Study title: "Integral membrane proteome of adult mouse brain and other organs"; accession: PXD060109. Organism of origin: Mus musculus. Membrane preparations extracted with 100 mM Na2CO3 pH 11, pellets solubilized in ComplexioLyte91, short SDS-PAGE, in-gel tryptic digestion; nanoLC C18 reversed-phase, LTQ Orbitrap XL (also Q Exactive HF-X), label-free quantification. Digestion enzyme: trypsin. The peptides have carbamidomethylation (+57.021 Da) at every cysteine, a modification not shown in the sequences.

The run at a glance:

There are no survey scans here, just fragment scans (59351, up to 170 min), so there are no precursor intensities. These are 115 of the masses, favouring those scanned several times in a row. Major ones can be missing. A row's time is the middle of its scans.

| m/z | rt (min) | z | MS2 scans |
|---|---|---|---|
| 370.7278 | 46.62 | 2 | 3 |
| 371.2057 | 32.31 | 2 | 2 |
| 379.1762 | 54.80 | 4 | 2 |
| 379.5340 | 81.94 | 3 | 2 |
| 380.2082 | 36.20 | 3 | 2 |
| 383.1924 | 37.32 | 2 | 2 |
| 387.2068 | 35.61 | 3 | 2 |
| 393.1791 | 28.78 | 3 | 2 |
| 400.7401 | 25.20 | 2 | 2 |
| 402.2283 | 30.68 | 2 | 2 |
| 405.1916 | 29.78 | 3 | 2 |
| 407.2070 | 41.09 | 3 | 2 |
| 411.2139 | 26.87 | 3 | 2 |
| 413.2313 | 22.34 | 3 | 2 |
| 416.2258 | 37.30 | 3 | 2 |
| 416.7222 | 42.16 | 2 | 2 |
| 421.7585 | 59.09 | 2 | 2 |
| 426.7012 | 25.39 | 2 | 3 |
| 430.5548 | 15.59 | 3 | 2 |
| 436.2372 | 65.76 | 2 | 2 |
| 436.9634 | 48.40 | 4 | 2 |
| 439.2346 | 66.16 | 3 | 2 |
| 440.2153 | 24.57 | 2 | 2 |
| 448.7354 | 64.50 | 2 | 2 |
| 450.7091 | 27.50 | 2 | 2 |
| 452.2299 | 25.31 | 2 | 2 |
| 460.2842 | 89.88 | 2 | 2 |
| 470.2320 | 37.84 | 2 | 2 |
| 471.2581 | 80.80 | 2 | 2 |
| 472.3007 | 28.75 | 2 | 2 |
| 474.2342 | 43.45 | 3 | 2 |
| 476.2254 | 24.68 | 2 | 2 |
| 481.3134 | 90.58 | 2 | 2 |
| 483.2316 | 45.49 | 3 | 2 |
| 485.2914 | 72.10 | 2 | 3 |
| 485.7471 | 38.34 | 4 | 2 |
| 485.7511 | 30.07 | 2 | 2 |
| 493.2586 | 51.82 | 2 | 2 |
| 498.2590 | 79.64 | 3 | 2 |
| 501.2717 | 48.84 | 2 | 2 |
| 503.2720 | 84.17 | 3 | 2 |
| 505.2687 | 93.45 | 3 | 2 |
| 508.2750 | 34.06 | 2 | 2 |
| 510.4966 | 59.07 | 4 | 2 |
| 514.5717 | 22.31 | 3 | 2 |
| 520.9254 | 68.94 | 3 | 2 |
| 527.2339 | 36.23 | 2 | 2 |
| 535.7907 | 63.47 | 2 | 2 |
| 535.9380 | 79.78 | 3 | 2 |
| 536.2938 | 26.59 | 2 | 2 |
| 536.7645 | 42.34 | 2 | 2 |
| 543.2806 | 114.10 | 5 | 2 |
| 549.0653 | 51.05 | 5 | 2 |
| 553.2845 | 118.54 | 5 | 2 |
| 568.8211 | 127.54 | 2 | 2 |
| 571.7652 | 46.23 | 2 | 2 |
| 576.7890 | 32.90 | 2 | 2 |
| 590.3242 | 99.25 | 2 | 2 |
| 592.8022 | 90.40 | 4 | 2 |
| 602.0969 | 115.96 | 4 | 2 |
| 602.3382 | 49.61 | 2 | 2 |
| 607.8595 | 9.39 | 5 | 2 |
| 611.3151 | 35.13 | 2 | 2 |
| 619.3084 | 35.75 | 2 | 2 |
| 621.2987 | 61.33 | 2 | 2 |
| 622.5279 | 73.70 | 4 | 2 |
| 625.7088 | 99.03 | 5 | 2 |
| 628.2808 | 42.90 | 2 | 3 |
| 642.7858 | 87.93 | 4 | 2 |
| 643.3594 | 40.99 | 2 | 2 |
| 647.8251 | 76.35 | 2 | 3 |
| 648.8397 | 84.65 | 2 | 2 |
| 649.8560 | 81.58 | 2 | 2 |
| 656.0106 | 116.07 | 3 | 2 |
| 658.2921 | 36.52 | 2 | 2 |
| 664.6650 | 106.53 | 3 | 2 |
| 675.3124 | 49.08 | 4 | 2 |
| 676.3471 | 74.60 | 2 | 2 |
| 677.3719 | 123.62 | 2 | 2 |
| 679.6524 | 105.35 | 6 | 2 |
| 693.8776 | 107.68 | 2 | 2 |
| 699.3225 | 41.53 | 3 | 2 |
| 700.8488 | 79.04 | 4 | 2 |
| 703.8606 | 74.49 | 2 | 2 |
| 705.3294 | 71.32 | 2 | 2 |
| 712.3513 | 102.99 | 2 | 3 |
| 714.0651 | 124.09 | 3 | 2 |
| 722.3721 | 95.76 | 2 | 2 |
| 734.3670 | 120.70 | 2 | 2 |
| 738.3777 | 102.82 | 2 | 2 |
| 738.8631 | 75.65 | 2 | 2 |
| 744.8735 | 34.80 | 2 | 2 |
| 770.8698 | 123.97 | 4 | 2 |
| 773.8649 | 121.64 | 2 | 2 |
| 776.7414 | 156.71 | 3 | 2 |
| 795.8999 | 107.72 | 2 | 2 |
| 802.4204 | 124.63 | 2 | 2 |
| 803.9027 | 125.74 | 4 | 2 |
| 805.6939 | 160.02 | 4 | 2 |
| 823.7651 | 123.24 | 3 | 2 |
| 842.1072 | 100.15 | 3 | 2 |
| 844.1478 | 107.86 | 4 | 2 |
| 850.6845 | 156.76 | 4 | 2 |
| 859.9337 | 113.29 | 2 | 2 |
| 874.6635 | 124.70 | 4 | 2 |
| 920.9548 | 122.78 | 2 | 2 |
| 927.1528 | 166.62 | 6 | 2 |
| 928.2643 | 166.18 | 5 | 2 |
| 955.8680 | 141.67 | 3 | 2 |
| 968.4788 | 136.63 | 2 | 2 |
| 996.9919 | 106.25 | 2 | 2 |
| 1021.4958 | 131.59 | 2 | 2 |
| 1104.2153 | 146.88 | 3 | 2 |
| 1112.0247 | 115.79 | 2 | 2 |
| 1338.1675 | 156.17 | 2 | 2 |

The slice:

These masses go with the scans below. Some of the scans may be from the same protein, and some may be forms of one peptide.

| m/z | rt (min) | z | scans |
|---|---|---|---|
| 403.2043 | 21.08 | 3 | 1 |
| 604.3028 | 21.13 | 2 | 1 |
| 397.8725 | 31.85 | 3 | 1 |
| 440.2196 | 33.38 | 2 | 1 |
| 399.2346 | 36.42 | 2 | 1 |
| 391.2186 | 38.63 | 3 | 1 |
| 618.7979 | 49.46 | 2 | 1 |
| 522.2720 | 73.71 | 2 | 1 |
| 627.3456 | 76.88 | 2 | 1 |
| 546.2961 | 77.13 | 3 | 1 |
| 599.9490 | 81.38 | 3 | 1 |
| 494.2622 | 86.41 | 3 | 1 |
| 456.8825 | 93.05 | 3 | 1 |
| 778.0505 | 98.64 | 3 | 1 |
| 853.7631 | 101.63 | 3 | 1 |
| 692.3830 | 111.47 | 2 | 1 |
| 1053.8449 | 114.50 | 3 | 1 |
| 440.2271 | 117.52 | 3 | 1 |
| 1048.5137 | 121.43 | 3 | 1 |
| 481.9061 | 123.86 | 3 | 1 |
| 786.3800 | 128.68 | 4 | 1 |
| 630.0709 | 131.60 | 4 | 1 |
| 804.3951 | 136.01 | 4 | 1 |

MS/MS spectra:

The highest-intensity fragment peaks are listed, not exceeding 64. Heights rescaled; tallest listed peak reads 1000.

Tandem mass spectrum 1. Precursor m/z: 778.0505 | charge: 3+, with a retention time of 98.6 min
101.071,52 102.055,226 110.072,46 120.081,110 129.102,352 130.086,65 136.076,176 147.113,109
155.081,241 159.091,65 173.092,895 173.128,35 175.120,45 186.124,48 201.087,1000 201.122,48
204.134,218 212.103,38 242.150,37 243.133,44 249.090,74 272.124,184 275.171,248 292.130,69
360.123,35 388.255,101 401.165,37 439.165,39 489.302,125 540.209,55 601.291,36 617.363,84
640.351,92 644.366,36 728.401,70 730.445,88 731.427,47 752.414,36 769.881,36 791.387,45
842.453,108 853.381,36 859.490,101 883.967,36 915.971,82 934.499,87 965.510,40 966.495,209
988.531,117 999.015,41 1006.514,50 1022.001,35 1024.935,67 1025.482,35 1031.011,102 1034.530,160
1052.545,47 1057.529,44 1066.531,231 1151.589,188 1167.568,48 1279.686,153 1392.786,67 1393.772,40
Peak identities: 101.071 Imm-Q, 102.055 Imm-E, 129.102 y1-18, 130.086 y1-17, 136.076 Imm-Y, 147.113 y1, 173.092 a2, 186.124 y2-18, 201.087 b2, 204.134 y2, 242.150 internal QI, 243.133 internal EL, 249.090 internal TM(ox), 272.124 b3, 275.171 y3, 292.130 internal YQ, 388.255 y4, 401.165 b4, 439.165 internal M(ox)YQ, 489.302 y5, 540.209 internal TM(ox)YQ, 617.363 y6, 640.351 y11^2+, 730.445 y7, 752.414 y13-17^2+, 842.453 y14^2+, 859.490 y8, 883.967 y15-64^2+, 915.971 y15^2+, 934.499 y16-64^2+, 966.495 y16^2+, 988.531 y9, 999.015 y17-64^2+, 1022.001 y17-18^2+, 1031.011 y17^2+, 1034.530 y18-64^2+, 1057.529 y18-18^2+, 1066.531 y18^2+, 1151.589 y10, 1279.686 y11, 1392.786 y12
Call: AEAETM(ox)YQIKYEELQTLAGK (confidence 99%)
Protein: Keratin, type II cytoskeletal 8 (Krt8, P11679) (or a close relative)

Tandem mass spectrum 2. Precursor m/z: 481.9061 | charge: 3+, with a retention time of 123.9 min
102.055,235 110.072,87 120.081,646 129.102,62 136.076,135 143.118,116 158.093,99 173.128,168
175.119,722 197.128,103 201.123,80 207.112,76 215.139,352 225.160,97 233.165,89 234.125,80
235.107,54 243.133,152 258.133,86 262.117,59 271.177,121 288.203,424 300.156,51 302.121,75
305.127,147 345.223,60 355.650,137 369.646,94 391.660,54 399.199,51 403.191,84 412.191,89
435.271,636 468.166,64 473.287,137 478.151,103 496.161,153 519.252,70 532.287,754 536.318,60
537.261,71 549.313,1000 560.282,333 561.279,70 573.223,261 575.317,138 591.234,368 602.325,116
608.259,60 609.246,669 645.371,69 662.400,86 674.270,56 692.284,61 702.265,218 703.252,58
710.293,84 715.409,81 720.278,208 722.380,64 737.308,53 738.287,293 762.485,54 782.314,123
Peak identities: 102.055 Imm-E, 120.081 Imm-F, 158.093 y1-17, 175.119 y1, 215.139 a2, 234.125 internal NF-28, 243.133 b2, 262.117 internal NF, 271.177 y2-17, 288.203 y2, 300.156 b3, 399.199 y6-18^2+, 435.271 y3, 496.161 internal DE(al)IN, 532.287 y4-17, 549.313 y4, 645.371 y5-17, 662.400 y5, 782.314 b7
Call: LEGLTDEINFLR with an aluminium ion in place of three protons (+23.958 Da); the site is not settled (confidence 90%)
Protein: Keratin, type II cytoskeletal 8 (Krt8, P11679) (or a close relative)

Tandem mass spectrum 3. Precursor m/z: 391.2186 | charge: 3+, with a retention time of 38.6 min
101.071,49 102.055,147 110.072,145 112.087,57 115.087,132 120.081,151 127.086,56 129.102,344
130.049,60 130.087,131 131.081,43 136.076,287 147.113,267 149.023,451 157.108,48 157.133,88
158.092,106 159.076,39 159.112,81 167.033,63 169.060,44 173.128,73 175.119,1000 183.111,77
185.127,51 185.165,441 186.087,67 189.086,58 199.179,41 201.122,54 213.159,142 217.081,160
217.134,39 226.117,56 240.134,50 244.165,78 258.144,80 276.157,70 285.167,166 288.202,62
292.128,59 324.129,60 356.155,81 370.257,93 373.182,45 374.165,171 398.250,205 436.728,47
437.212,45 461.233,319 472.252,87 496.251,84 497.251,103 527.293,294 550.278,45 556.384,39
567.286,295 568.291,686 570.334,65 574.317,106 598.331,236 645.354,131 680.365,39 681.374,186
Peak identities: 101.071 Imm-Q, 102.055 Imm-E, 112.087 Imm-R-17, 129.102 y1-18, 130.087 y1-17, 147.113 y1, 258.144 y2-18, 276.157 y2, 285.167 b2, 370.257 a3, 398.250 b3, 461.233 y4, 527.293 b4, 570.334 a5, 574.317 y5, 598.331 b5, 645.354 y6
Call: RQLEALGQEK (confidence 99%)
Protein: Keratin, type II cytoskeletal 8 (Krt8, P11679) (or a close relative)

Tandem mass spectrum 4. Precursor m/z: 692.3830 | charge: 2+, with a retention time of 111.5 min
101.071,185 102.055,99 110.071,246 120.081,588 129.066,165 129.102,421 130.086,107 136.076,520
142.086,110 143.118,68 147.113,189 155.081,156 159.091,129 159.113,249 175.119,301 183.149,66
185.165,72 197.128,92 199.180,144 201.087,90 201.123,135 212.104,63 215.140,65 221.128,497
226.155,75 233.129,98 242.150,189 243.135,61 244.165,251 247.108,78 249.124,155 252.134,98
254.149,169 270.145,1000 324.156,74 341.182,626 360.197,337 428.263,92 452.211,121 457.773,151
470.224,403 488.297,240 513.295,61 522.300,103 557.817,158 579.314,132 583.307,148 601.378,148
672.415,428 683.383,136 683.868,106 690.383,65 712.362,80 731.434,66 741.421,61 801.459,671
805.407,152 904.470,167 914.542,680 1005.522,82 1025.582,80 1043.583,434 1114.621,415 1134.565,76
Peak identities: 101.071 Imm-Q, 102.055 Imm-E, 142.086 b1, 175.119 y1, 201.087 internal AE, 215.140 internal EI-28, 242.150 a2, 243.135 internal EI, 252.134 b2-18, 270.145 b2, 324.156 b3-17, 341.182 b3, 360.197 y3, 452.211 b4-18, 457.773 y8^2+, 470.224 b4, 488.297 y4, 513.295 y9-18^2+, 522.300 y9^2+, 557.817 y10^2+, 583.307 b5, 601.378 y5, 672.415 y6, 683.383 parent-18^2+, 683.868 parent-17^2+, 801.459 y7, 914.542 y8, 1025.582 y9-18, 1043.583 y9, 1114.621 y10
Call: (fo)-LQAEIEALKGQR (confidence 85%)
Protein: Keratin, type II cytoskeletal 8 (Krt8, P11679) (or a close relative)

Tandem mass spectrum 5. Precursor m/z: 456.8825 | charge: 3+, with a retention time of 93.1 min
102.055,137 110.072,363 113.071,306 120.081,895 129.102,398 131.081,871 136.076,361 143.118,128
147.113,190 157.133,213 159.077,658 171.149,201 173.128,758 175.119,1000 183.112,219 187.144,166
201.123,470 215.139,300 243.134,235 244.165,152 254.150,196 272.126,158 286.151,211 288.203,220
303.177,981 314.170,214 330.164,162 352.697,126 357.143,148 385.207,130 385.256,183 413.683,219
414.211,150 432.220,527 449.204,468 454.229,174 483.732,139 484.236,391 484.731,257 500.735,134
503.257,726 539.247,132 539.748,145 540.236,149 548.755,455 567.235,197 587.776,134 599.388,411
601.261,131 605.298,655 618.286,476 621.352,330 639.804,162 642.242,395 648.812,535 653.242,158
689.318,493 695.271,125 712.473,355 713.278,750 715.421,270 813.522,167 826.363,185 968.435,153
Peak identities: 102.055 Imm-E, 131.081 a2, 159.077 b2, 173.128 internal SL-28, 175.119 y1, 183.112 internal SL-18, 201.123 internal SL, 215.139 internal LE-28, 243.134 internal LE, 244.165 a3, 254.150 b3-18, 272.126 internal EAA, 286.151 y2-17, 303.177 y2, 314.170 internal LEA, 330.164 internal SLE, 357.143 y6^2+, 385.207 internal LEAA, 413.683 y7^2+, 414.211 y3-18, 432.220 y3, 449.204 y8^2+, 454.229 b5-18, 503.257 y4, 540.236 y10-18^2+, 642.242 y5, 695.271 y6-18, 713.278 y6, 826.363 y7, 968.435 y9
Call: ASLEAAIADAEQR plus an aluminium ion in place of three protons (+23.958 Da), site not determined (confidence 90%)
Protein: Keratin, type II cytoskeletal 8 (Krt8, P11679) (or a close relative)

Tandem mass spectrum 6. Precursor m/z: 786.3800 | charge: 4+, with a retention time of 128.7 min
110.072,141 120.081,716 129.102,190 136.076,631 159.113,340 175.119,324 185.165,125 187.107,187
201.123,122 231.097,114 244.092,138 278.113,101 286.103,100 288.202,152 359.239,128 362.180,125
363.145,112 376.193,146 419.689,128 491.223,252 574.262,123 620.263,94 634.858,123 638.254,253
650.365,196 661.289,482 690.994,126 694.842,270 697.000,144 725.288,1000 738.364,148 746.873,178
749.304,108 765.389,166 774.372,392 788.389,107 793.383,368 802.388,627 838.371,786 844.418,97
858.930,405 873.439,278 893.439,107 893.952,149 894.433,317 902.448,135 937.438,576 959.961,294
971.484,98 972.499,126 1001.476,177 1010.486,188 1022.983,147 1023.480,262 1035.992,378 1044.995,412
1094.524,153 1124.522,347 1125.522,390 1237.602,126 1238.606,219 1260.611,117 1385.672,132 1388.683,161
Peak identities: 110.072 Imm-H, 175.119 y1, 201.123 internal IS, 362.180 b3, 363.145 y6^2+, 376.193 y3, 419.689 y7^2+, 491.223 b4, 620.263 b5, 638.254 y5, 661.289 y6-64, 694.842 b11^2+, 725.288 y6, 738.364 b12^2+, 749.304 b6, 774.372 y7-64, 793.383 b13-18^2+, 802.388 b13^2+, 838.371 y7, 858.930 b14^2+, 873.439 y8-64, 893.439 b15-18^2+, 902.448 b15^2+, 937.438 y8, 959.961 b16^2+, 1001.476 b8-17, 1010.486 b17^2+, 1044.995 b18-18^2+, 1094.524 b19-18^2+, 1260.611 b10, 1388.683 b11
Call: (pyro)-QIHEEEIRELQSQISDTSVVLSM(ox)DNSR (confidence 99%)
Protein: Keratin, type II cytoskeletal 8 (Krt8, P11679) (or a close relative)
Likely also present: SVNESLNNLFITEEDYQALR, charge 3, m/z 785.72; its peaks: 187.107 b2, 288.202 y2, 359.239 y3, 650.365 y5, 765.389 y6, 894.433 y7, 971.484 b9, 1124.522 y9, 1237.602 y10

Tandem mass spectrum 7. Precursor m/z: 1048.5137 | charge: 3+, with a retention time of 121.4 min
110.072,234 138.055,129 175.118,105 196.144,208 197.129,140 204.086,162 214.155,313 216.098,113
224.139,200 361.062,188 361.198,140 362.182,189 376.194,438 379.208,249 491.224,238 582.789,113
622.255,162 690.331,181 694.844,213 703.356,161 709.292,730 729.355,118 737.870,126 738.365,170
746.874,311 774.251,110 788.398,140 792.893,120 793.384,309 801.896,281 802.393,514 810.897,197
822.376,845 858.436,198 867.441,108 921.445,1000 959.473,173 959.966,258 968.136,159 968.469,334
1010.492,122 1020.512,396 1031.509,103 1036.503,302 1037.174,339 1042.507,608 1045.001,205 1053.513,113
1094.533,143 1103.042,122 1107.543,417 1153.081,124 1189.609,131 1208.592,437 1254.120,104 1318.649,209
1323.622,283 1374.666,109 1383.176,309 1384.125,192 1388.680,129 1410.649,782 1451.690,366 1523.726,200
Peak identities: 110.072 Imm-H, 175.118 y1, 214.155 a2, 216.098 internal QS, 224.139 b2-18, 361.198 b3-18, 362.182 b3-17, 376.194 y3, 379.208 b3, 491.224 y4, 582.789 b9^2+, 622.255 y5, 694.844 b11-17^2+, 703.356 b11^2+, 709.292 y6, 737.870 b12-18^2+, 738.365 b12-17^2+, 746.874 b12^2+, 801.896 b13-18^2+, 802.393 b13-17^2+, 810.897 b13^2+, 822.376 y7, 858.436 b14-18^2+, 867.441 b14^2+, 921.445 y8, 959.473 b16-18^2+, 959.966 b16-17^2+, 968.136 y25^3+, 968.469 b16^2+, 1010.492 b17-17^2+, 1020.512 y9, 1042.507 parent-18^3+, 1053.513 b18-18^2+, 1103.042 b19-18^2+, 1107.543 y10, 1153.081 b20-17^2+, 1189.609 y21^2+, 1208.592 y11, 1254.120 y22^2+, 1318.649 y23^2+, 1323.622 y12, 1374.666 y24-17^2+, 1383.176 y24^2+, 1388.680 b11-17, 1410.649 y13, 1451.690 y25^2+, 1523.726 y14
Call: QIHEEEIRELQSQISDTSVVLSMDNSR (confidence 99%)
Protein: Keratin, type II cytoskeletal 8 (Krt8, P11679) (or a close relative)

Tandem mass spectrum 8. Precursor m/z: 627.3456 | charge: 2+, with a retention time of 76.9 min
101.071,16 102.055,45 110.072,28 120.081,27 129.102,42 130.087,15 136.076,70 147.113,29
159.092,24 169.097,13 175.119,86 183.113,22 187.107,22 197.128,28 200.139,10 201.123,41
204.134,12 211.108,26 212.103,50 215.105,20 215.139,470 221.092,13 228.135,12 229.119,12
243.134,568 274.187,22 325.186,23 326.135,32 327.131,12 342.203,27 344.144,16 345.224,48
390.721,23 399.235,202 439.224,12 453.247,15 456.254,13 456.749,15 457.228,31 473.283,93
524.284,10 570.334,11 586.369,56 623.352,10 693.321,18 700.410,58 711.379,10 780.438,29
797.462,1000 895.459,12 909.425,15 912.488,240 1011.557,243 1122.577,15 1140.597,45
Peak identities: 101.071 Imm-Q, 102.055 Imm-E, 175.119 y1, 200.139 internal NI-28, 201.123 internal EV-28, 211.108 internal EV-18, 212.103 internal PN, 215.139 a2, 228.135 internal NI, 229.119 internal EV, 243.134 b2, 274.187 y2, 325.186 internal PNI, 326.135 internal EVD-18, 327.131 internal DPN, 342.203 b3, 344.144 internal EVD, 345.224 y3, 390.721 y7-17^2+, 399.235 y7^2+, 453.247 internal PNIQ, 456.254 y4-17, 456.749 y8^2+, 457.228 b4, 473.283 y4, 524.284 internal PNIQA, 586.369 y5, 623.352 internal PNIQAV, 700.410 y6, 780.438 y7-17, 797.462 y7, 895.459 y8-17, 912.488 y8, 1011.557 y9, 1140.597 y10
Call: LEVDPNIQAVR (confidence 99%)
Protein: Keratin, type II cytoskeletal 8 (Krt8, P11679) (or a close relative)

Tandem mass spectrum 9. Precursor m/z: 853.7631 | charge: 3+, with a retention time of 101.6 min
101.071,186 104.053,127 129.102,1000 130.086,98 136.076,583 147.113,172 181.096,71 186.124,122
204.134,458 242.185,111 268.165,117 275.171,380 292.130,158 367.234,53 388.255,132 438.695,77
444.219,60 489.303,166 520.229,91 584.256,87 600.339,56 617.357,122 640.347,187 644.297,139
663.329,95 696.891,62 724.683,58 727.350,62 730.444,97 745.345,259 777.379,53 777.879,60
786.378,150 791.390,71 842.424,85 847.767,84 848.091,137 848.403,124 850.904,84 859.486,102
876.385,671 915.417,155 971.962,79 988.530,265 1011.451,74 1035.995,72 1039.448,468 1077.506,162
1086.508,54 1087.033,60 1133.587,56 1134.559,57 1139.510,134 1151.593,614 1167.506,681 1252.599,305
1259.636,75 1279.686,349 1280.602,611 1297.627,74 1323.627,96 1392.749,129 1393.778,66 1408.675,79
Relative to scan 1, this peptide measures about 227.14 Da heavier. Shared peaks include that scan's y5, y6, y7, y8, y9, y10, y11 and y11^2+.
Peak identities: 101.071 Imm-Q, 104.053 Imm-M, 129.102 y1-18, 130.086 y1-17, 136.076 Imm-Y, 147.113 y1, 186.124 y2-18, 204.134 y2, 242.185 internal IK, 275.171 y3, 292.130 internal YQ, 388.255 y4, 438.695 b8^2+, 444.219 b4, 489.303 y5, 520.229 b9^2+, 584.256 b10^2+, 600.339 y6-17, 617.357 y6, 640.347 y11^2+, 644.297 b6, 696.891 y12^2+, 730.444 y7, 745.345 b7, 777.379 b13-18^2+, 777.879 b13-18^2+ isotope, 786.378 b13^2+, 848.091 parent-17^3+, 850.904 b14^2+, 859.486 y8, 876.385 b8, 915.417 b15^2+, 971.962 b16^2+, 988.530 y9, 1011.451 a9, 1035.995 b17^2+, 1039.448 b9, 1077.506 b18-18^2+, 1086.508 b18^2+, 1133.587 y10-18, 1134.559 y10-17, 1139.510 a10, 1151.593 y10, 1167.506 b10, 1252.599 a11, 1279.686 y11, 1280.602 b11, 1408.675 b12
Call: SRAEAETMYQIKYEELQTLAGK (confidence 99%)
Protein: Keratin, type II cytoskeletal 8 (Krt8, P11679) (or a close relative)

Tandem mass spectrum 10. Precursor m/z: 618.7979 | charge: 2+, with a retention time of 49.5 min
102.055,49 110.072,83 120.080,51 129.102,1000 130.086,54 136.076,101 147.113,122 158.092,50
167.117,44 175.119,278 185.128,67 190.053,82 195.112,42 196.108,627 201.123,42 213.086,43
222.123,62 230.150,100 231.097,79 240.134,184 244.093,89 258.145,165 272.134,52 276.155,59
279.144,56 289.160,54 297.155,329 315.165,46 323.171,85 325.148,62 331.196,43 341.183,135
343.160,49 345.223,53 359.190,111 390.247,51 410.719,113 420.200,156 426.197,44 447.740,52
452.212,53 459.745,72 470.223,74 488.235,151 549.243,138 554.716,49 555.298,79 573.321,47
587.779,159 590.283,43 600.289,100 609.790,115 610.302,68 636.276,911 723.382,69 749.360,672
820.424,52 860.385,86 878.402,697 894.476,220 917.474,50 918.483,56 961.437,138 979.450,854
Peak identities: 102.055 a1, 158.092 y1-17, 175.119 y1, 201.123 internal IS, 213.086 internal TE-18, 230.150 a2, 231.097 internal TE, 240.134 b2-18, 258.145 b2, 272.134 y2-17, 289.160 y2, 331.196 a3, 341.183 b3-18, 359.190 b3, 420.200 y3, 470.223 b4-18, 488.235 b4, 549.243 y4, 609.790 parent-18^2+, 636.276 y5, 749.360 y6, 860.385 y7-18, 878.402 y7, 961.437 y8-18, 979.450 y8
Call: (fo)-TKTEISEMNR (confidence 70%); else TK(fo)TEISEMNR (confidence 20%)
Too few site-determining ions to place the modification firmly.
Protein: Keratin, type II cytoskeletal 8 (Krt8, P11679) (or a close relative)

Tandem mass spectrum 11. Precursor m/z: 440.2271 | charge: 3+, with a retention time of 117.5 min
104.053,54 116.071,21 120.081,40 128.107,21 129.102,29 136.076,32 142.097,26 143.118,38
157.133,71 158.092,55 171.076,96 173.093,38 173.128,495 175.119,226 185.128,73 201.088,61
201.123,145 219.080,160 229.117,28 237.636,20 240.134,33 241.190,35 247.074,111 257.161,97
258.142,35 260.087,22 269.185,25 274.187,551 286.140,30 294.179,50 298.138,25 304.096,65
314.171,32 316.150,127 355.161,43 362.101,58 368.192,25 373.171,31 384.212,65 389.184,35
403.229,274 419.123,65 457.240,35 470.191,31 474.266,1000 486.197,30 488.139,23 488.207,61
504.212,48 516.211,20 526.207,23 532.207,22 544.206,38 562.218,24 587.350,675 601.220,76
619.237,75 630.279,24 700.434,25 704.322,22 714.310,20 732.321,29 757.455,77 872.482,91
Peak identities: 104.053 Imm-M, 157.133 internal IA-28, 158.092 y1-17, 173.093 internal AE-28, 173.128 a2, 175.119 y1, 185.128 internal IA, 201.088 internal AE, 201.123 b2, 219.080 internal DM-28, 229.117 internal LD, 237.636 y4^2+, 247.074 internal DM, 257.161 y2-17, 274.187 y2, 286.140 internal DGI, 294.179 y5^2+, 298.138 b3-18, 304.096 internal MDG, 314.171 internal IAE, 316.150 b3, 362.101 internal DMD, 403.229 y3, 419.123 internal DMDG, 457.240 y4-17, 474.266 y4, 544.206 b5-18, 562.218 b5, 587.350 y5, 619.237 b6, 700.434 y6, 704.322 a7, 714.310 b7-18, 732.321 b7, 757.455 y7, 872.482 y8
Call: SLDMDGIIAEVR (confidence 99%)
Protein: Keratin, type II cytoskeletal 8 (Krt8, P11679) (or a close relative)

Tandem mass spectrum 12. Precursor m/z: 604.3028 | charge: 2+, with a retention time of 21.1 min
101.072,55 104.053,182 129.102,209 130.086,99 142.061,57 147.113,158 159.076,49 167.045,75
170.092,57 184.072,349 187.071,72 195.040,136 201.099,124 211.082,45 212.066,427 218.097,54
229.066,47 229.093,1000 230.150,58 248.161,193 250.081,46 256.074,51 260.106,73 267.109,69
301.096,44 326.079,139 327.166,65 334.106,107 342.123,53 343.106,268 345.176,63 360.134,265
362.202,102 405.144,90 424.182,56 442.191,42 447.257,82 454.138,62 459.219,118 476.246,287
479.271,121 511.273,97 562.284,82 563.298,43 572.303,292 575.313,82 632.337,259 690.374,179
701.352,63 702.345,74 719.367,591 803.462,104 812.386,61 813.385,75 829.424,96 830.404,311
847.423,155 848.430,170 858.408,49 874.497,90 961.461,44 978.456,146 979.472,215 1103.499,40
Peak identities: 101.072 Imm-Q, 104.053 Imm-M, 129.102 y1-18, 130.086 y1-17, 147.113 y1, 159.076 a2, 187.071 b2, 230.150 y2-18, 248.161 y2, 334.106 b3, 405.144 b4, 447.257 y4, 479.271 y9-64^2+, 511.273 y9^2+, 562.284 y5, 572.303 parent-64^2+, 690.374 y6, 803.462 y7, 874.497 y8
Call: GEM(ox)AIKDAQTK (confidence 99%)
Protein: Keratin, type II cytoskeletal 8 (Krt8, P11679) (or a close relative)
Likely also present: NNMQSGVNNTK, charge 2, m/z 603.78; its peaks: 229.093 b2, 360.134 b3, 362.202 y3, 476.246 y4, 575.313 y5, 632.337 y6, 719.367 y7, 847.423 y8

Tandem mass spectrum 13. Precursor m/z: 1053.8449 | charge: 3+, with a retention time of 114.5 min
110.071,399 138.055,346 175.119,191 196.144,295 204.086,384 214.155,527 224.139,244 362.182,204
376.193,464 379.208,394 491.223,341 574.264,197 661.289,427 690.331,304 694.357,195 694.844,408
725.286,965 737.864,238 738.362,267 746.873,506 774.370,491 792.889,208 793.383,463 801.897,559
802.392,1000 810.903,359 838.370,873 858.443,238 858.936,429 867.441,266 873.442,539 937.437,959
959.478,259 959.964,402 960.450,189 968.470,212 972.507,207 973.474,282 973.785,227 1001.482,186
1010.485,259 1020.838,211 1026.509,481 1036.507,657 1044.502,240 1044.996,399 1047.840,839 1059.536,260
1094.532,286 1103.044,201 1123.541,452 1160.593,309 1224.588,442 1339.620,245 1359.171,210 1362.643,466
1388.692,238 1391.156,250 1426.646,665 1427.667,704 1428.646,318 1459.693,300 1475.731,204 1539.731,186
Compared with scan 7, the neutral mass is about 15.99 Da heavier. Shared peaks include that scan's b3, b12^2+, b13^2+, b14^2+, b16^2+, y1, y3 and y4. Shifted by that mass: scan 7's y6 to 725.286, y7 to 838.370, y8 to 937.437, y9 to 1036.507, y10 to 1123.541.
Peak identities: 110.071 Imm-H, 175.119 y1, 214.155 a2, 224.139 b2-18, 362.182 b3-17, 376.193 y3, 379.208 b3, 491.223 y4, 661.289 y6-64, 694.357 b11-18^2+, 694.844 b11-17^2+, 725.286 y6, 737.864 b12-18^2+, 738.362 b12-17^2+, 746.873 b12^2+, 774.370 y7-64, 801.897 b13-18^2+, 802.392 b13-17^2+, 810.903 b13^2+, 838.370 y7, 858.443 b14-18^2+, 858.936 b14-17^2+, 867.441 b14^2+, 873.442 y8-64, 937.437 y8, 959.964 b16-17^2+, 968.470 b16^2+, 972.507 y9-64, 1010.485 b17-17^2+, 1036.507 y9, 1047.840 parent-18^3+, 1059.536 y10-64, 1103.044 b19-18^2+, 1123.541 y10, 1160.593 y11-64, 1224.588 y11, 1339.620 y12, 1359.171 y24-64^2+, 1362.643 y13-64, 1391.156 y24^2+, 1426.646 y13, 1459.693 y25^2+, 1475.731 y14-64, 1539.731 y14
Call: QIHEEEIRELQSQISDTSVVLSM(ox)DNSR (confidence 99%)
Protein: Keratin, type II cytoskeletal 8 (Krt8, P11679) (or a close relative)

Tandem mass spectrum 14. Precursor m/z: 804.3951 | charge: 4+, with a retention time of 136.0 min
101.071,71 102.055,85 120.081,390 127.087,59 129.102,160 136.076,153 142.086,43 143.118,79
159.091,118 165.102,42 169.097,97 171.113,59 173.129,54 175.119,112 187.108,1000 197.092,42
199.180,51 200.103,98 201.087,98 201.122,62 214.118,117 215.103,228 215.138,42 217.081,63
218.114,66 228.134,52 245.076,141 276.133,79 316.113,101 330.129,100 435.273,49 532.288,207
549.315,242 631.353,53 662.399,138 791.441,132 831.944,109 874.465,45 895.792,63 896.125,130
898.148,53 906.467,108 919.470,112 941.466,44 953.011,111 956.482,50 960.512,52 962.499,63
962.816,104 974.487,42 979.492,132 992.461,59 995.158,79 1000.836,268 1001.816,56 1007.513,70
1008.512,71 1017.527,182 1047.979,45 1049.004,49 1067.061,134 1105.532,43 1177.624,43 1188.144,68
Against scan 2, this peptide measures about 1770.85 Da heavier. Recurring here: scan 2's y1, y3, y4 and y5.
Peak identities: 102.055 Imm-E, 120.081 Imm-F, 136.076 Imm-Y, 143.118 internal GL-28, 171.113 internal GL, 175.119 y1, 187.108 a2, 197.092 b2-18, 201.087 internal EA, 215.103 b2, 215.138 internal LT, 217.081 internal ES, 228.134 internal IN, 245.076 internal DE, 316.113 internal DEA, 330.129 b3, 435.273 y3, 532.288 y4-17, 549.315 y4, 662.399 y5, 791.441 y6, 831.944 y14^2+, 895.792 y22^3+, 896.125 y22^3+ isotope, 906.467 y7, 919.470 y23^3+, 953.011 y16^2+, 1000.836 y25^3+, 1007.513 y8, 1008.512 y17-18^2+, 1017.527 y17^2+, 1047.979 b18^2+, 1067.061 y18^2+, 1177.624 y10, 1188.144 y20^2+
Call: DVDEAYM(ox)NKVELESRLEGLTDEINFLR (confidence 99%)
Protein: Keratin, type II cytoskeletal 8 (Krt8, P11679) (or a close relative)

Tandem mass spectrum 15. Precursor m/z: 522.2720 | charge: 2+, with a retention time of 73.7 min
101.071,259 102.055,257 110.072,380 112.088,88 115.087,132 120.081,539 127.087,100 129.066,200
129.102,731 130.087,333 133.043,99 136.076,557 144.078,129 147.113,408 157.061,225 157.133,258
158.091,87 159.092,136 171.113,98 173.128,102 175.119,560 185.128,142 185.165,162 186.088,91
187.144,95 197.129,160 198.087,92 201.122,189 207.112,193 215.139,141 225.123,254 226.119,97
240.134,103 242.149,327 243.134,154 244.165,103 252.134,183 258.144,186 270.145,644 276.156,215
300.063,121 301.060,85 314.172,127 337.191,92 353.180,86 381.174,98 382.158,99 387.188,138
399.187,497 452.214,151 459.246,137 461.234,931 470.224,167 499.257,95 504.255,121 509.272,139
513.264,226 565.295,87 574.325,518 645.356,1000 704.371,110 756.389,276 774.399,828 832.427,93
Against scan 3, this peptide measures about 128.10 Da lighter. Recurring here: that scan's y1, y2, y4, y5 and y6. Moved by the same mass: that scan's b2 to 157.061 (b1 here), b3 to 270.145 (b2 here), b4 to 399.187 (b3 here), b5 to 470.224 (b4 here).
Peak identities: 101.071 Imm-Q, 102.055 Imm-E, 129.066 a1, 129.102 y1-18, 130.087 y1-17, 147.113 y1, 157.061 b1, 157.133 internal AL-28, 158.091 internal GQ-28, 171.113 internal LG, 185.128 internal AL, 186.088 internal GQ, 215.139 internal LE-28, 225.123 internal LE-18, 242.149 a2, 243.134 internal LE, 252.134 b2-18, 258.144 y2-18, 270.145 b2, 276.156 y2, 314.172 internal LEA, 381.174 b3-18, 382.158 b3-17, 387.188 y3-17, 399.187 b3, 452.214 b4-18, 461.234 y4, 470.224 b4, 513.264 parent-18^2+, 565.295 b5-18, 574.325 y5, 645.356 y6, 756.389 y7-18, 774.399 y7
Call: (fo)-QLEALGQEK (confidence 85%)
Protein: Keratin, type II cytoskeletal 8 (Krt8, P11679) (or a close relative)

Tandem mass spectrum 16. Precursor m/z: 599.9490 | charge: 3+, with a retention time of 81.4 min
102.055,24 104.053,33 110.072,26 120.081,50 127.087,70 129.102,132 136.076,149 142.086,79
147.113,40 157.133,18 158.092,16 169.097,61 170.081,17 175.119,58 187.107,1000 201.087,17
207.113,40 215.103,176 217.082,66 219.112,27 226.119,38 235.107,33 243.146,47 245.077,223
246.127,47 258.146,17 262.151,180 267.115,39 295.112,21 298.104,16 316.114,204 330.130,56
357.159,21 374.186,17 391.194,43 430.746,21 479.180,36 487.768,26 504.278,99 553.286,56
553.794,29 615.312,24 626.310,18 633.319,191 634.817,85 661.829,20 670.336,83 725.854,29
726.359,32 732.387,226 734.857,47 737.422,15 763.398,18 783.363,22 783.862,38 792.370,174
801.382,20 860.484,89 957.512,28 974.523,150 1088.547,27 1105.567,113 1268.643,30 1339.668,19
Compared with scan 14, the neutral mass is about 1416.73 Da lighter. The peaks in common include scan 14's b2, b3 and y1.
Peak identities: 102.055 Imm-E, 104.053 Imm-M, 136.076 Imm-Y, 158.092 y1-17, 175.119 y1, 187.107 a2, 201.087 internal EA, 207.113 internal AY-28, 215.103 b2, 217.082 internal ES, 235.107 internal AY, 243.146 internal NK, 245.077 internal DE, 262.151 y2, 267.115 internal YM-28, 295.112 internal YM, 298.104 internal DEA-18, 316.114 internal DEA, 330.130 b3, 374.186 internal MNK, 391.194 y3, 430.746 y7^2+, 479.180 internal DEAY, 487.768 y8^2+, 504.278 y4, 553.286 y9^2+, 615.312 y5-18, 626.310 y10-17^2+, 633.319 y5, 634.817 y10^2+, 661.829 y11-17^2+, 670.336 y11^2+, 725.854 y12-18^2+, 726.359 y12-18^2+ isotope, 732.387 y6, 734.857 y12^2+, 783.363 y13-18^2+, 783.862 y13-17^2+, 792.370 y13^2+, 860.484 y7, 974.523 y8, 1088.547 y9-17, 1105.567 y9, 1339.668 y11
Call: DVDEAYMNKVELESR (confidence 99%)
Protein: Keratin, type II cytoskeletal 8 (Krt8, P11679) (or a close relative)

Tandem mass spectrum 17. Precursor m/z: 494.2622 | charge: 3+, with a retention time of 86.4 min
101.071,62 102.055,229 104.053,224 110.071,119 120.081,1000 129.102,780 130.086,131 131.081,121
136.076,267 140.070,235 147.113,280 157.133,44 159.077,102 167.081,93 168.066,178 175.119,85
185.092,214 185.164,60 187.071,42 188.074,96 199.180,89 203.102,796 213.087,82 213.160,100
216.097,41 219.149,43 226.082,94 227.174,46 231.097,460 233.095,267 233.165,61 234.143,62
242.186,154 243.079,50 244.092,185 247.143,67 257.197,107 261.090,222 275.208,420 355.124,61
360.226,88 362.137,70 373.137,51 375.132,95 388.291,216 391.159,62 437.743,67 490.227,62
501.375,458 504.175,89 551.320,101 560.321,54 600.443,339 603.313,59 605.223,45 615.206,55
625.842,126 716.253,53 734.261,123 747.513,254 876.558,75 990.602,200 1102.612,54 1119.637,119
Peak identities: 102.055 Imm-E, 104.053 Imm-M, 120.081 Imm-F, 129.102 y1-18, 130.086 y1-17, 147.113 y1, 185.164 internal VL-28, 199.180 internal LI-28, 203.102 a2, 213.087 b2-18, 213.160 internal VL, 216.097 internal EN-28, 219.149 internal FV-28, 226.082 internal EN-18, 227.174 internal LI, 231.097 b2, 233.095 internal EM-28, 242.186 internal IK, 243.079 internal EM-18, 244.092 internal EN, 247.143 internal FV, 257.197 y2-18, 261.090 internal EM, 275.208 y2, 355.124 internal ENE-18, 360.226 internal FVL, 362.137 b3, 373.137 internal ENE, 375.132 internal MEN, 388.291 y3, 391.159 internal NEF, 490.227 internal NEFV, 501.375 y4, 504.175 internal EMEN, 551.320 y9-18^2+, 560.321 y9^2+, 600.443 y5, 605.223 b5, 625.842 y10^2+, 716.253 b6-18, 734.261 b6, 747.513 y6, 876.558 y7, 990.602 y8, 1102.612 y9-17, 1119.637 y9
Call: TEMENEFVLIKK (confidence 99%)
Protein: Keratin, type II cytoskeletal 8 (Krt8, P11679) (or a close relative)

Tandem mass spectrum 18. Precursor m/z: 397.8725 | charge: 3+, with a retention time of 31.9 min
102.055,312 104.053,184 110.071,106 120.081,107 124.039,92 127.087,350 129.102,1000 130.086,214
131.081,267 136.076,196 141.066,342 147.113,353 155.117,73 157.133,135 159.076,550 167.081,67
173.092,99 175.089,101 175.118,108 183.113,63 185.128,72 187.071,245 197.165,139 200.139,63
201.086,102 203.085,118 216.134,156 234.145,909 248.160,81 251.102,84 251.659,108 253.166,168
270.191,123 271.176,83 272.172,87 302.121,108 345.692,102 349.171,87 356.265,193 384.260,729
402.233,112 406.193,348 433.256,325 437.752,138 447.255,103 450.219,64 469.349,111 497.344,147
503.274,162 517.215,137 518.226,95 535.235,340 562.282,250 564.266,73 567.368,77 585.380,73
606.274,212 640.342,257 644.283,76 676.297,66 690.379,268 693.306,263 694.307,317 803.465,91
Relative to scan 12, the neutral mass is about 16.00 Da lighter. The peaks in common include that scan's b2, y1, y2, y4, y5, y6 and y7. Shifted by that mass, divided by the ion's charge: scan 12's y9^2+ to 503.274.
Peak identities: 102.055 Imm-E, 104.053 Imm-M, 129.102 y1-18, 130.086 y1-17, 147.113 y1, 159.076 a2, 187.071 b2, 248.160 y2, 345.692 y6^2+, 402.233 y7^2+, 437.752 y8^2+, 447.255 y4, 503.274 y9^2+, 562.282 y5, 690.379 y6, 803.465 y7
Call: GEMAIKDAQTK (confidence 99%)
Protein: Keratin, type II cytoskeletal 8 (Krt8, P11679) (or a close relative)
Likely also present: KAAIISAEGDSK, charge 3, m/z 397.22; its peaks: 200.139 b2, 234.145 y2, 271.176 b3, 349.171 y3, 384.260 b4, 406.193 y4, 497.344 b5, 535.235 y5, 606.274 y6, 693.306 y7

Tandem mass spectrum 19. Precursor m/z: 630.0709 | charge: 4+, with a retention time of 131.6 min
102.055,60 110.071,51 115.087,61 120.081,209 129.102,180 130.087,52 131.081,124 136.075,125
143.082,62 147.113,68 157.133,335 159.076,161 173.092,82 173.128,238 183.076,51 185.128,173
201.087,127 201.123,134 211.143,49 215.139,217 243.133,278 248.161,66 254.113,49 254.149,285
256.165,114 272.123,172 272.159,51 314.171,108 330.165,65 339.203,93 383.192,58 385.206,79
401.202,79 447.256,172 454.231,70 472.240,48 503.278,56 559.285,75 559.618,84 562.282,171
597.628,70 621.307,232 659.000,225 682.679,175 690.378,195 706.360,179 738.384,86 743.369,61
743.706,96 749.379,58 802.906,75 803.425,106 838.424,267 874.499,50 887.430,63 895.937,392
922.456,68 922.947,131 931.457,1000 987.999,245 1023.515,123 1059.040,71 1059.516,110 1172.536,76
Against scan 18, this peptide measures about 1325.66 Da heavier. The peaks in common include that scan's y1, y2, y4, y5, y6 and y9^2+.
Peak identities: 102.055 Imm-E, 115.087 internal AA-28, 129.102 y1-18, 130.087 y1-17, 131.081 a2, 143.082 internal AA, 147.113 y1, 157.133 internal AI-28, 159.076 b2, 173.092 internal EA-28, 173.128 internal SL-28, 183.076 internal EA-18, 185.128 internal AI, 201.087 internal EA, 201.123 internal SL, 215.139 internal LE-28, 243.133 internal LE, 248.161 y2, 254.113 internal EAA-18, 254.149 b3-18, 256.165 internal AAI, 272.123 internal EAA, 272.159 b3, 314.171 internal LEA, 330.165 internal SLE, 383.192 b4-18, 385.206 internal LEAA, 401.202 b4, 447.256 y4, 454.231 b5-18, 472.240 b5, 503.278 y9^2+, 559.285 y15^3+, 559.618 y15^3+ isotope, 562.282 y5, 597.628 y16^3+, 621.307 y17^3+, 659.000 y18^3+, 682.679 y19^3+, 690.378 y6, 706.360 y20^3+, 738.384 y13^2+, 749.379 y21^3+, 802.906 y14^2+, 838.424 y15^2+, 874.499 y8, 887.430 y16-17^2+, 895.937 y16^2+, 922.456 y17-18^2+, 922.947 y17-17^2+, 931.457 y17^2+, 987.999 y18^2+, 1023.515 y19^2+, 1059.040 y20^2+
Call: ASLEAAIADAEQRGEMAIKDAQTK (confidence 99%)
Protein: Keratin, type II cytoskeletal 8 (Krt8, P11679) (or a close relative)

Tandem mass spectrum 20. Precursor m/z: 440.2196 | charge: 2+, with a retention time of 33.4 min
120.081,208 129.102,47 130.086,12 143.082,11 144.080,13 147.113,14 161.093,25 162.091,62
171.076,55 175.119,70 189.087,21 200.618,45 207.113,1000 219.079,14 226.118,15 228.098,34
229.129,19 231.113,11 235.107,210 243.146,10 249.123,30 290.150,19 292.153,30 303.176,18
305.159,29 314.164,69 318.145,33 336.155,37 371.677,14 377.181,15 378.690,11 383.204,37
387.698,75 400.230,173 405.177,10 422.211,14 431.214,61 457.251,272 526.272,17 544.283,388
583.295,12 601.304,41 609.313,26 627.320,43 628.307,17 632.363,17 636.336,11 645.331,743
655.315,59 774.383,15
Peak identities: 120.081 Imm-F, 161.093 internal TS-28, 171.076 internal TS-18, 175.119 y1, 189.087 internal TS, 200.618 y4^2+, 207.113 a2, 226.118 internal PGA, 229.129 y5^2+, 231.113 internal FT-18, 235.107 b2, 249.123 internal FT, 303.176 y3, 314.164 y7-18^2+, 318.145 b3-18, 336.155 b3, 383.204 y4-17, 387.698 y8-18^2+, 400.230 y4, 405.177 b4-18, 431.214 parent-18^2+, 457.251 y5, 526.272 y6-18, 544.283 y6, 627.320 y7-18, 628.307 y7-17, 645.331 y7, 774.383 y8-18
Call: SFTSGPGAR (confidence 99%)
Protein: Keratin, type II cytoskeletal 8 (Krt8, P11679) (or a close relative)

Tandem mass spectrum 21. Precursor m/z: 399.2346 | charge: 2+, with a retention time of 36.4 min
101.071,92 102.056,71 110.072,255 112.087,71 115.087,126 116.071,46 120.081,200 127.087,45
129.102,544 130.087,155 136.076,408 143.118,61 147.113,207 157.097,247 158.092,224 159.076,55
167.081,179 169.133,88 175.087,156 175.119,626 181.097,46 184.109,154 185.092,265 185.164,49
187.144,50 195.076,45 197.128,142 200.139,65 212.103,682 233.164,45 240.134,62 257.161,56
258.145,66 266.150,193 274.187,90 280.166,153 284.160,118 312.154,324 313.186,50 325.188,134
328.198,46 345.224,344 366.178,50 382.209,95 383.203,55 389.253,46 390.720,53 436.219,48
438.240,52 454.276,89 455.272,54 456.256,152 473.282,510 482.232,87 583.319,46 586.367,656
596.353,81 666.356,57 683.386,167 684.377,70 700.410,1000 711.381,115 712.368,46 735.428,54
Compared with scan 8, this peptide measures about 456.22 Da lighter. Shared peaks include that scan's y1, y2, y3, y4, y5 and y6.
Peak identities: 101.071 Imm-Q, 112.087 Imm-R-17, 158.092 y1-17, 175.119 y1, 184.109 a2, 195.076 b2-17, 212.103 b2, 257.161 y2-17, 274.187 y2, 313.186 internal IQA, 325.188 b3, 328.198 y3-17, 345.224 y3, 390.720 parent-17^2+, 436.219 b4-17, 455.272 y4-18, 456.256 y4-17, 473.282 y4, 586.367 y5, 683.386 y6-17, 700.410 y6
Call: PNIQAVR (confidence 99%)
Protein: Keratin, type II cytoskeletal 8 (Krt8, P11679) (or a close relative)

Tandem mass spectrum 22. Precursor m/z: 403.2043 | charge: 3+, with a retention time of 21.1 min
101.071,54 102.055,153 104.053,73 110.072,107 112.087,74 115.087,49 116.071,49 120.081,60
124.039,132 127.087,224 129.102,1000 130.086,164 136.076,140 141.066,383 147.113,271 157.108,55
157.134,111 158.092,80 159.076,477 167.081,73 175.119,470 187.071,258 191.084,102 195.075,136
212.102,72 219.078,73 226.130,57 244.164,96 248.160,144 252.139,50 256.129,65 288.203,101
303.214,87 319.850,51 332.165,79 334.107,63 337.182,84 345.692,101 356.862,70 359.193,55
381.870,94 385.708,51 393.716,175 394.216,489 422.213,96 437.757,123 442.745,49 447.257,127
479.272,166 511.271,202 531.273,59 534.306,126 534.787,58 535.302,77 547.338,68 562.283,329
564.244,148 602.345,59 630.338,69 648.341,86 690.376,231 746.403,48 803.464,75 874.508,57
The same neutral mass as scan 12, in a different charge state and at about the same time. The peaks in common include scan 12's y1, y2, y4, y5, y6, y7, y8 and y9^2+.
Peak identities: 101.071 Imm-Q, 102.055 Imm-E, 104.053 Imm-M, 116.071 y2-17^2+, 129.102 y1-18, 130.086 y1-17, 147.113 y1, 159.076 a2, 187.071 b2, 248.160 y2, 332.165 internal M(ox)AI, 334.107 b3, 337.182 y6-17^2+, 345.692 y6^2+, 359.193 y3-17, 381.870 parent-64^3+, 393.716 y7-17^2+, 437.757 y8^2+, 447.257 y4, 479.272 y9-64^2+, 511.271 y9^2+, 562.283 y5, 690.376 y6, 803.464 y7, 874.508 y8
Call: GEM(ox)AIKDAQTK (confidence 99%)
Protein: Keratin, type II cytoskeletal 8 (Krt8, P11679) (or a close relative)

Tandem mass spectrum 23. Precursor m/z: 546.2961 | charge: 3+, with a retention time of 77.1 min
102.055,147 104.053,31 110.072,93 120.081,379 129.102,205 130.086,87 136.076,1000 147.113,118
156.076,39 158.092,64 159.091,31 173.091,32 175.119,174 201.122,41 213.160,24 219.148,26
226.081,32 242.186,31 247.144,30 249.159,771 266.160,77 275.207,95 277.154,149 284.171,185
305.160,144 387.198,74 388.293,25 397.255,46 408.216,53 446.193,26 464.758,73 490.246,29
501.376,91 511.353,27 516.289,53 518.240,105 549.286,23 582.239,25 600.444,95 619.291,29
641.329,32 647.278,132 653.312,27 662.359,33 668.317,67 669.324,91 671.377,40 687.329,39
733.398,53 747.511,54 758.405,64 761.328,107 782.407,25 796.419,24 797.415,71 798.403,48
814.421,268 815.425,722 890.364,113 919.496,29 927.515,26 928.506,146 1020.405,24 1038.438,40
Against scan 17, this peptide measures about 156.10 Da heavier. The peaks in common include scan 17's y1, y2, y3, y4, y5 and y6. Moved by the same mass: scan 17's b2 to 387.198 (b3 here), b3 to 518.240 (b4 here), b5 to 761.328 (b6 here), b6 to 890.364 (b7 here).
Peak identities: 102.055 Imm-E, 104.053 Imm-M, 120.081 Imm-F, 129.102 y1-18, 130.086 y1-17, 147.113 y1, 275.207 y2, 387.198 b3, 388.293 y3, 490.246 a4, 501.376 y4, 518.240 b4, 600.444 y5, 647.278 b5, 747.511 y6, 761.328 b6, 890.364 b7, 1020.405 b8-17
Call: RTEMENEFVLIKK (confidence 99%)
Protein: Keratin, type II cytoskeletal 8 (Krt8, P11679) (or a close relative)

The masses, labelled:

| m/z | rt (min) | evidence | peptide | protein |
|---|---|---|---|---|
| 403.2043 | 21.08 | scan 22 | GEM(ox)AIKDAQTK | Krt8 (or a close relative) |
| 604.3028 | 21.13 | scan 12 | GEM(ox)AIKDAQTK | Krt8 (or a close relative) |
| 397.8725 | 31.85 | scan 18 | GEMAIKDAQTK | Krt8 (or a close relative) |
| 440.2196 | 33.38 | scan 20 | SFTSGPGAR | Krt8 (or a close relative) |
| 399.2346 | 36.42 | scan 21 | PNIQAVR | Krt8 (or a close relative) |
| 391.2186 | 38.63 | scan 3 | RQLEALGQEK | Krt8 (or a close relative) |
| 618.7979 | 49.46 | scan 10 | (fo)-TKTEISEMNR (site uncertain) | Krt8 (or a close relative) |
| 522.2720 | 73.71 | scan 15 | (fo)-QLEALGQEK | Krt8 (or a close relative) |
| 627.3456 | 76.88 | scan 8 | LEVDPNIQAVR | Krt8 (or a close relative) |
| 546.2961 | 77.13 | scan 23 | RTEMENEFVLIKK | Krt8 (or a close relative) |
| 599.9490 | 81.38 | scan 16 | DVDEAYMNKVELESR | Krt8 (or a close relative) |
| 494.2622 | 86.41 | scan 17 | TEMENEFVLIKK | Krt8 (or a close relative) |
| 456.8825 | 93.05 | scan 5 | ASLEAAIADAEQR and an aluminium ion in place of three protons (+23.958 Da), position not fixed by the fragments | Krt8 (or a close relative) |
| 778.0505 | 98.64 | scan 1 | AEAETM(ox)YQIKYEELQTLAGK | Krt8 (or a close relative) |
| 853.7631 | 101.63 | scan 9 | SRAEAETMYQIKYEELQTLAGK | Krt8 (or a close relative) |
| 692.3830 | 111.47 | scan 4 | (fo)-LQAEIEALKGQR | Krt8 (or a close relative) |
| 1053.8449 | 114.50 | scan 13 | QIHEEEIRELQSQISDTSVVLSM(ox)DNSR | Krt8 (or a close relative) |
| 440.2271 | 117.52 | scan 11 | SLDMDGIIAEVR | Krt8 (or a close relative) |
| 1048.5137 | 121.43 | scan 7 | QIHEEEIRELQSQISDTSVVLSMDNSR | Krt8 (or a close relative) |
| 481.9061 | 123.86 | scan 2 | LEGLTDEINFLR and an aluminium ion in place of three protons (+23.958 Da), position not fixed by the fragments | Krt8 (or a close relative) |
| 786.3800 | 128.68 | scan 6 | (pyro)-QIHEEEIRELQSQISDTSVVLSM(ox)DNSR | Krt8 (or a close relative) |
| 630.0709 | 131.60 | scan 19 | ASLEAAIADAEQRGEMAIKDAQTK | Krt8 (or a close relative) |
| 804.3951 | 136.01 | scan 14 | DVDEAYM(ox)NKVELESRLEGLTDEINFLR | Krt8 (or a close relative) |

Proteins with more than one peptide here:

- Scans 1, 2, 3, 4, 5, 6, 7, 8, 9, 10, 11, 12, 13, 14, 15, 16, 17, 18, 19, 20, 21, 22 and 23: 19 peptides of Keratin, type II cytoskeletal 8 (Krt8, P11679). These scans cover residues 24-32, 84-94, 155-164, 192-270, 280-301, 309-318 and 323-358 of its 490 residues.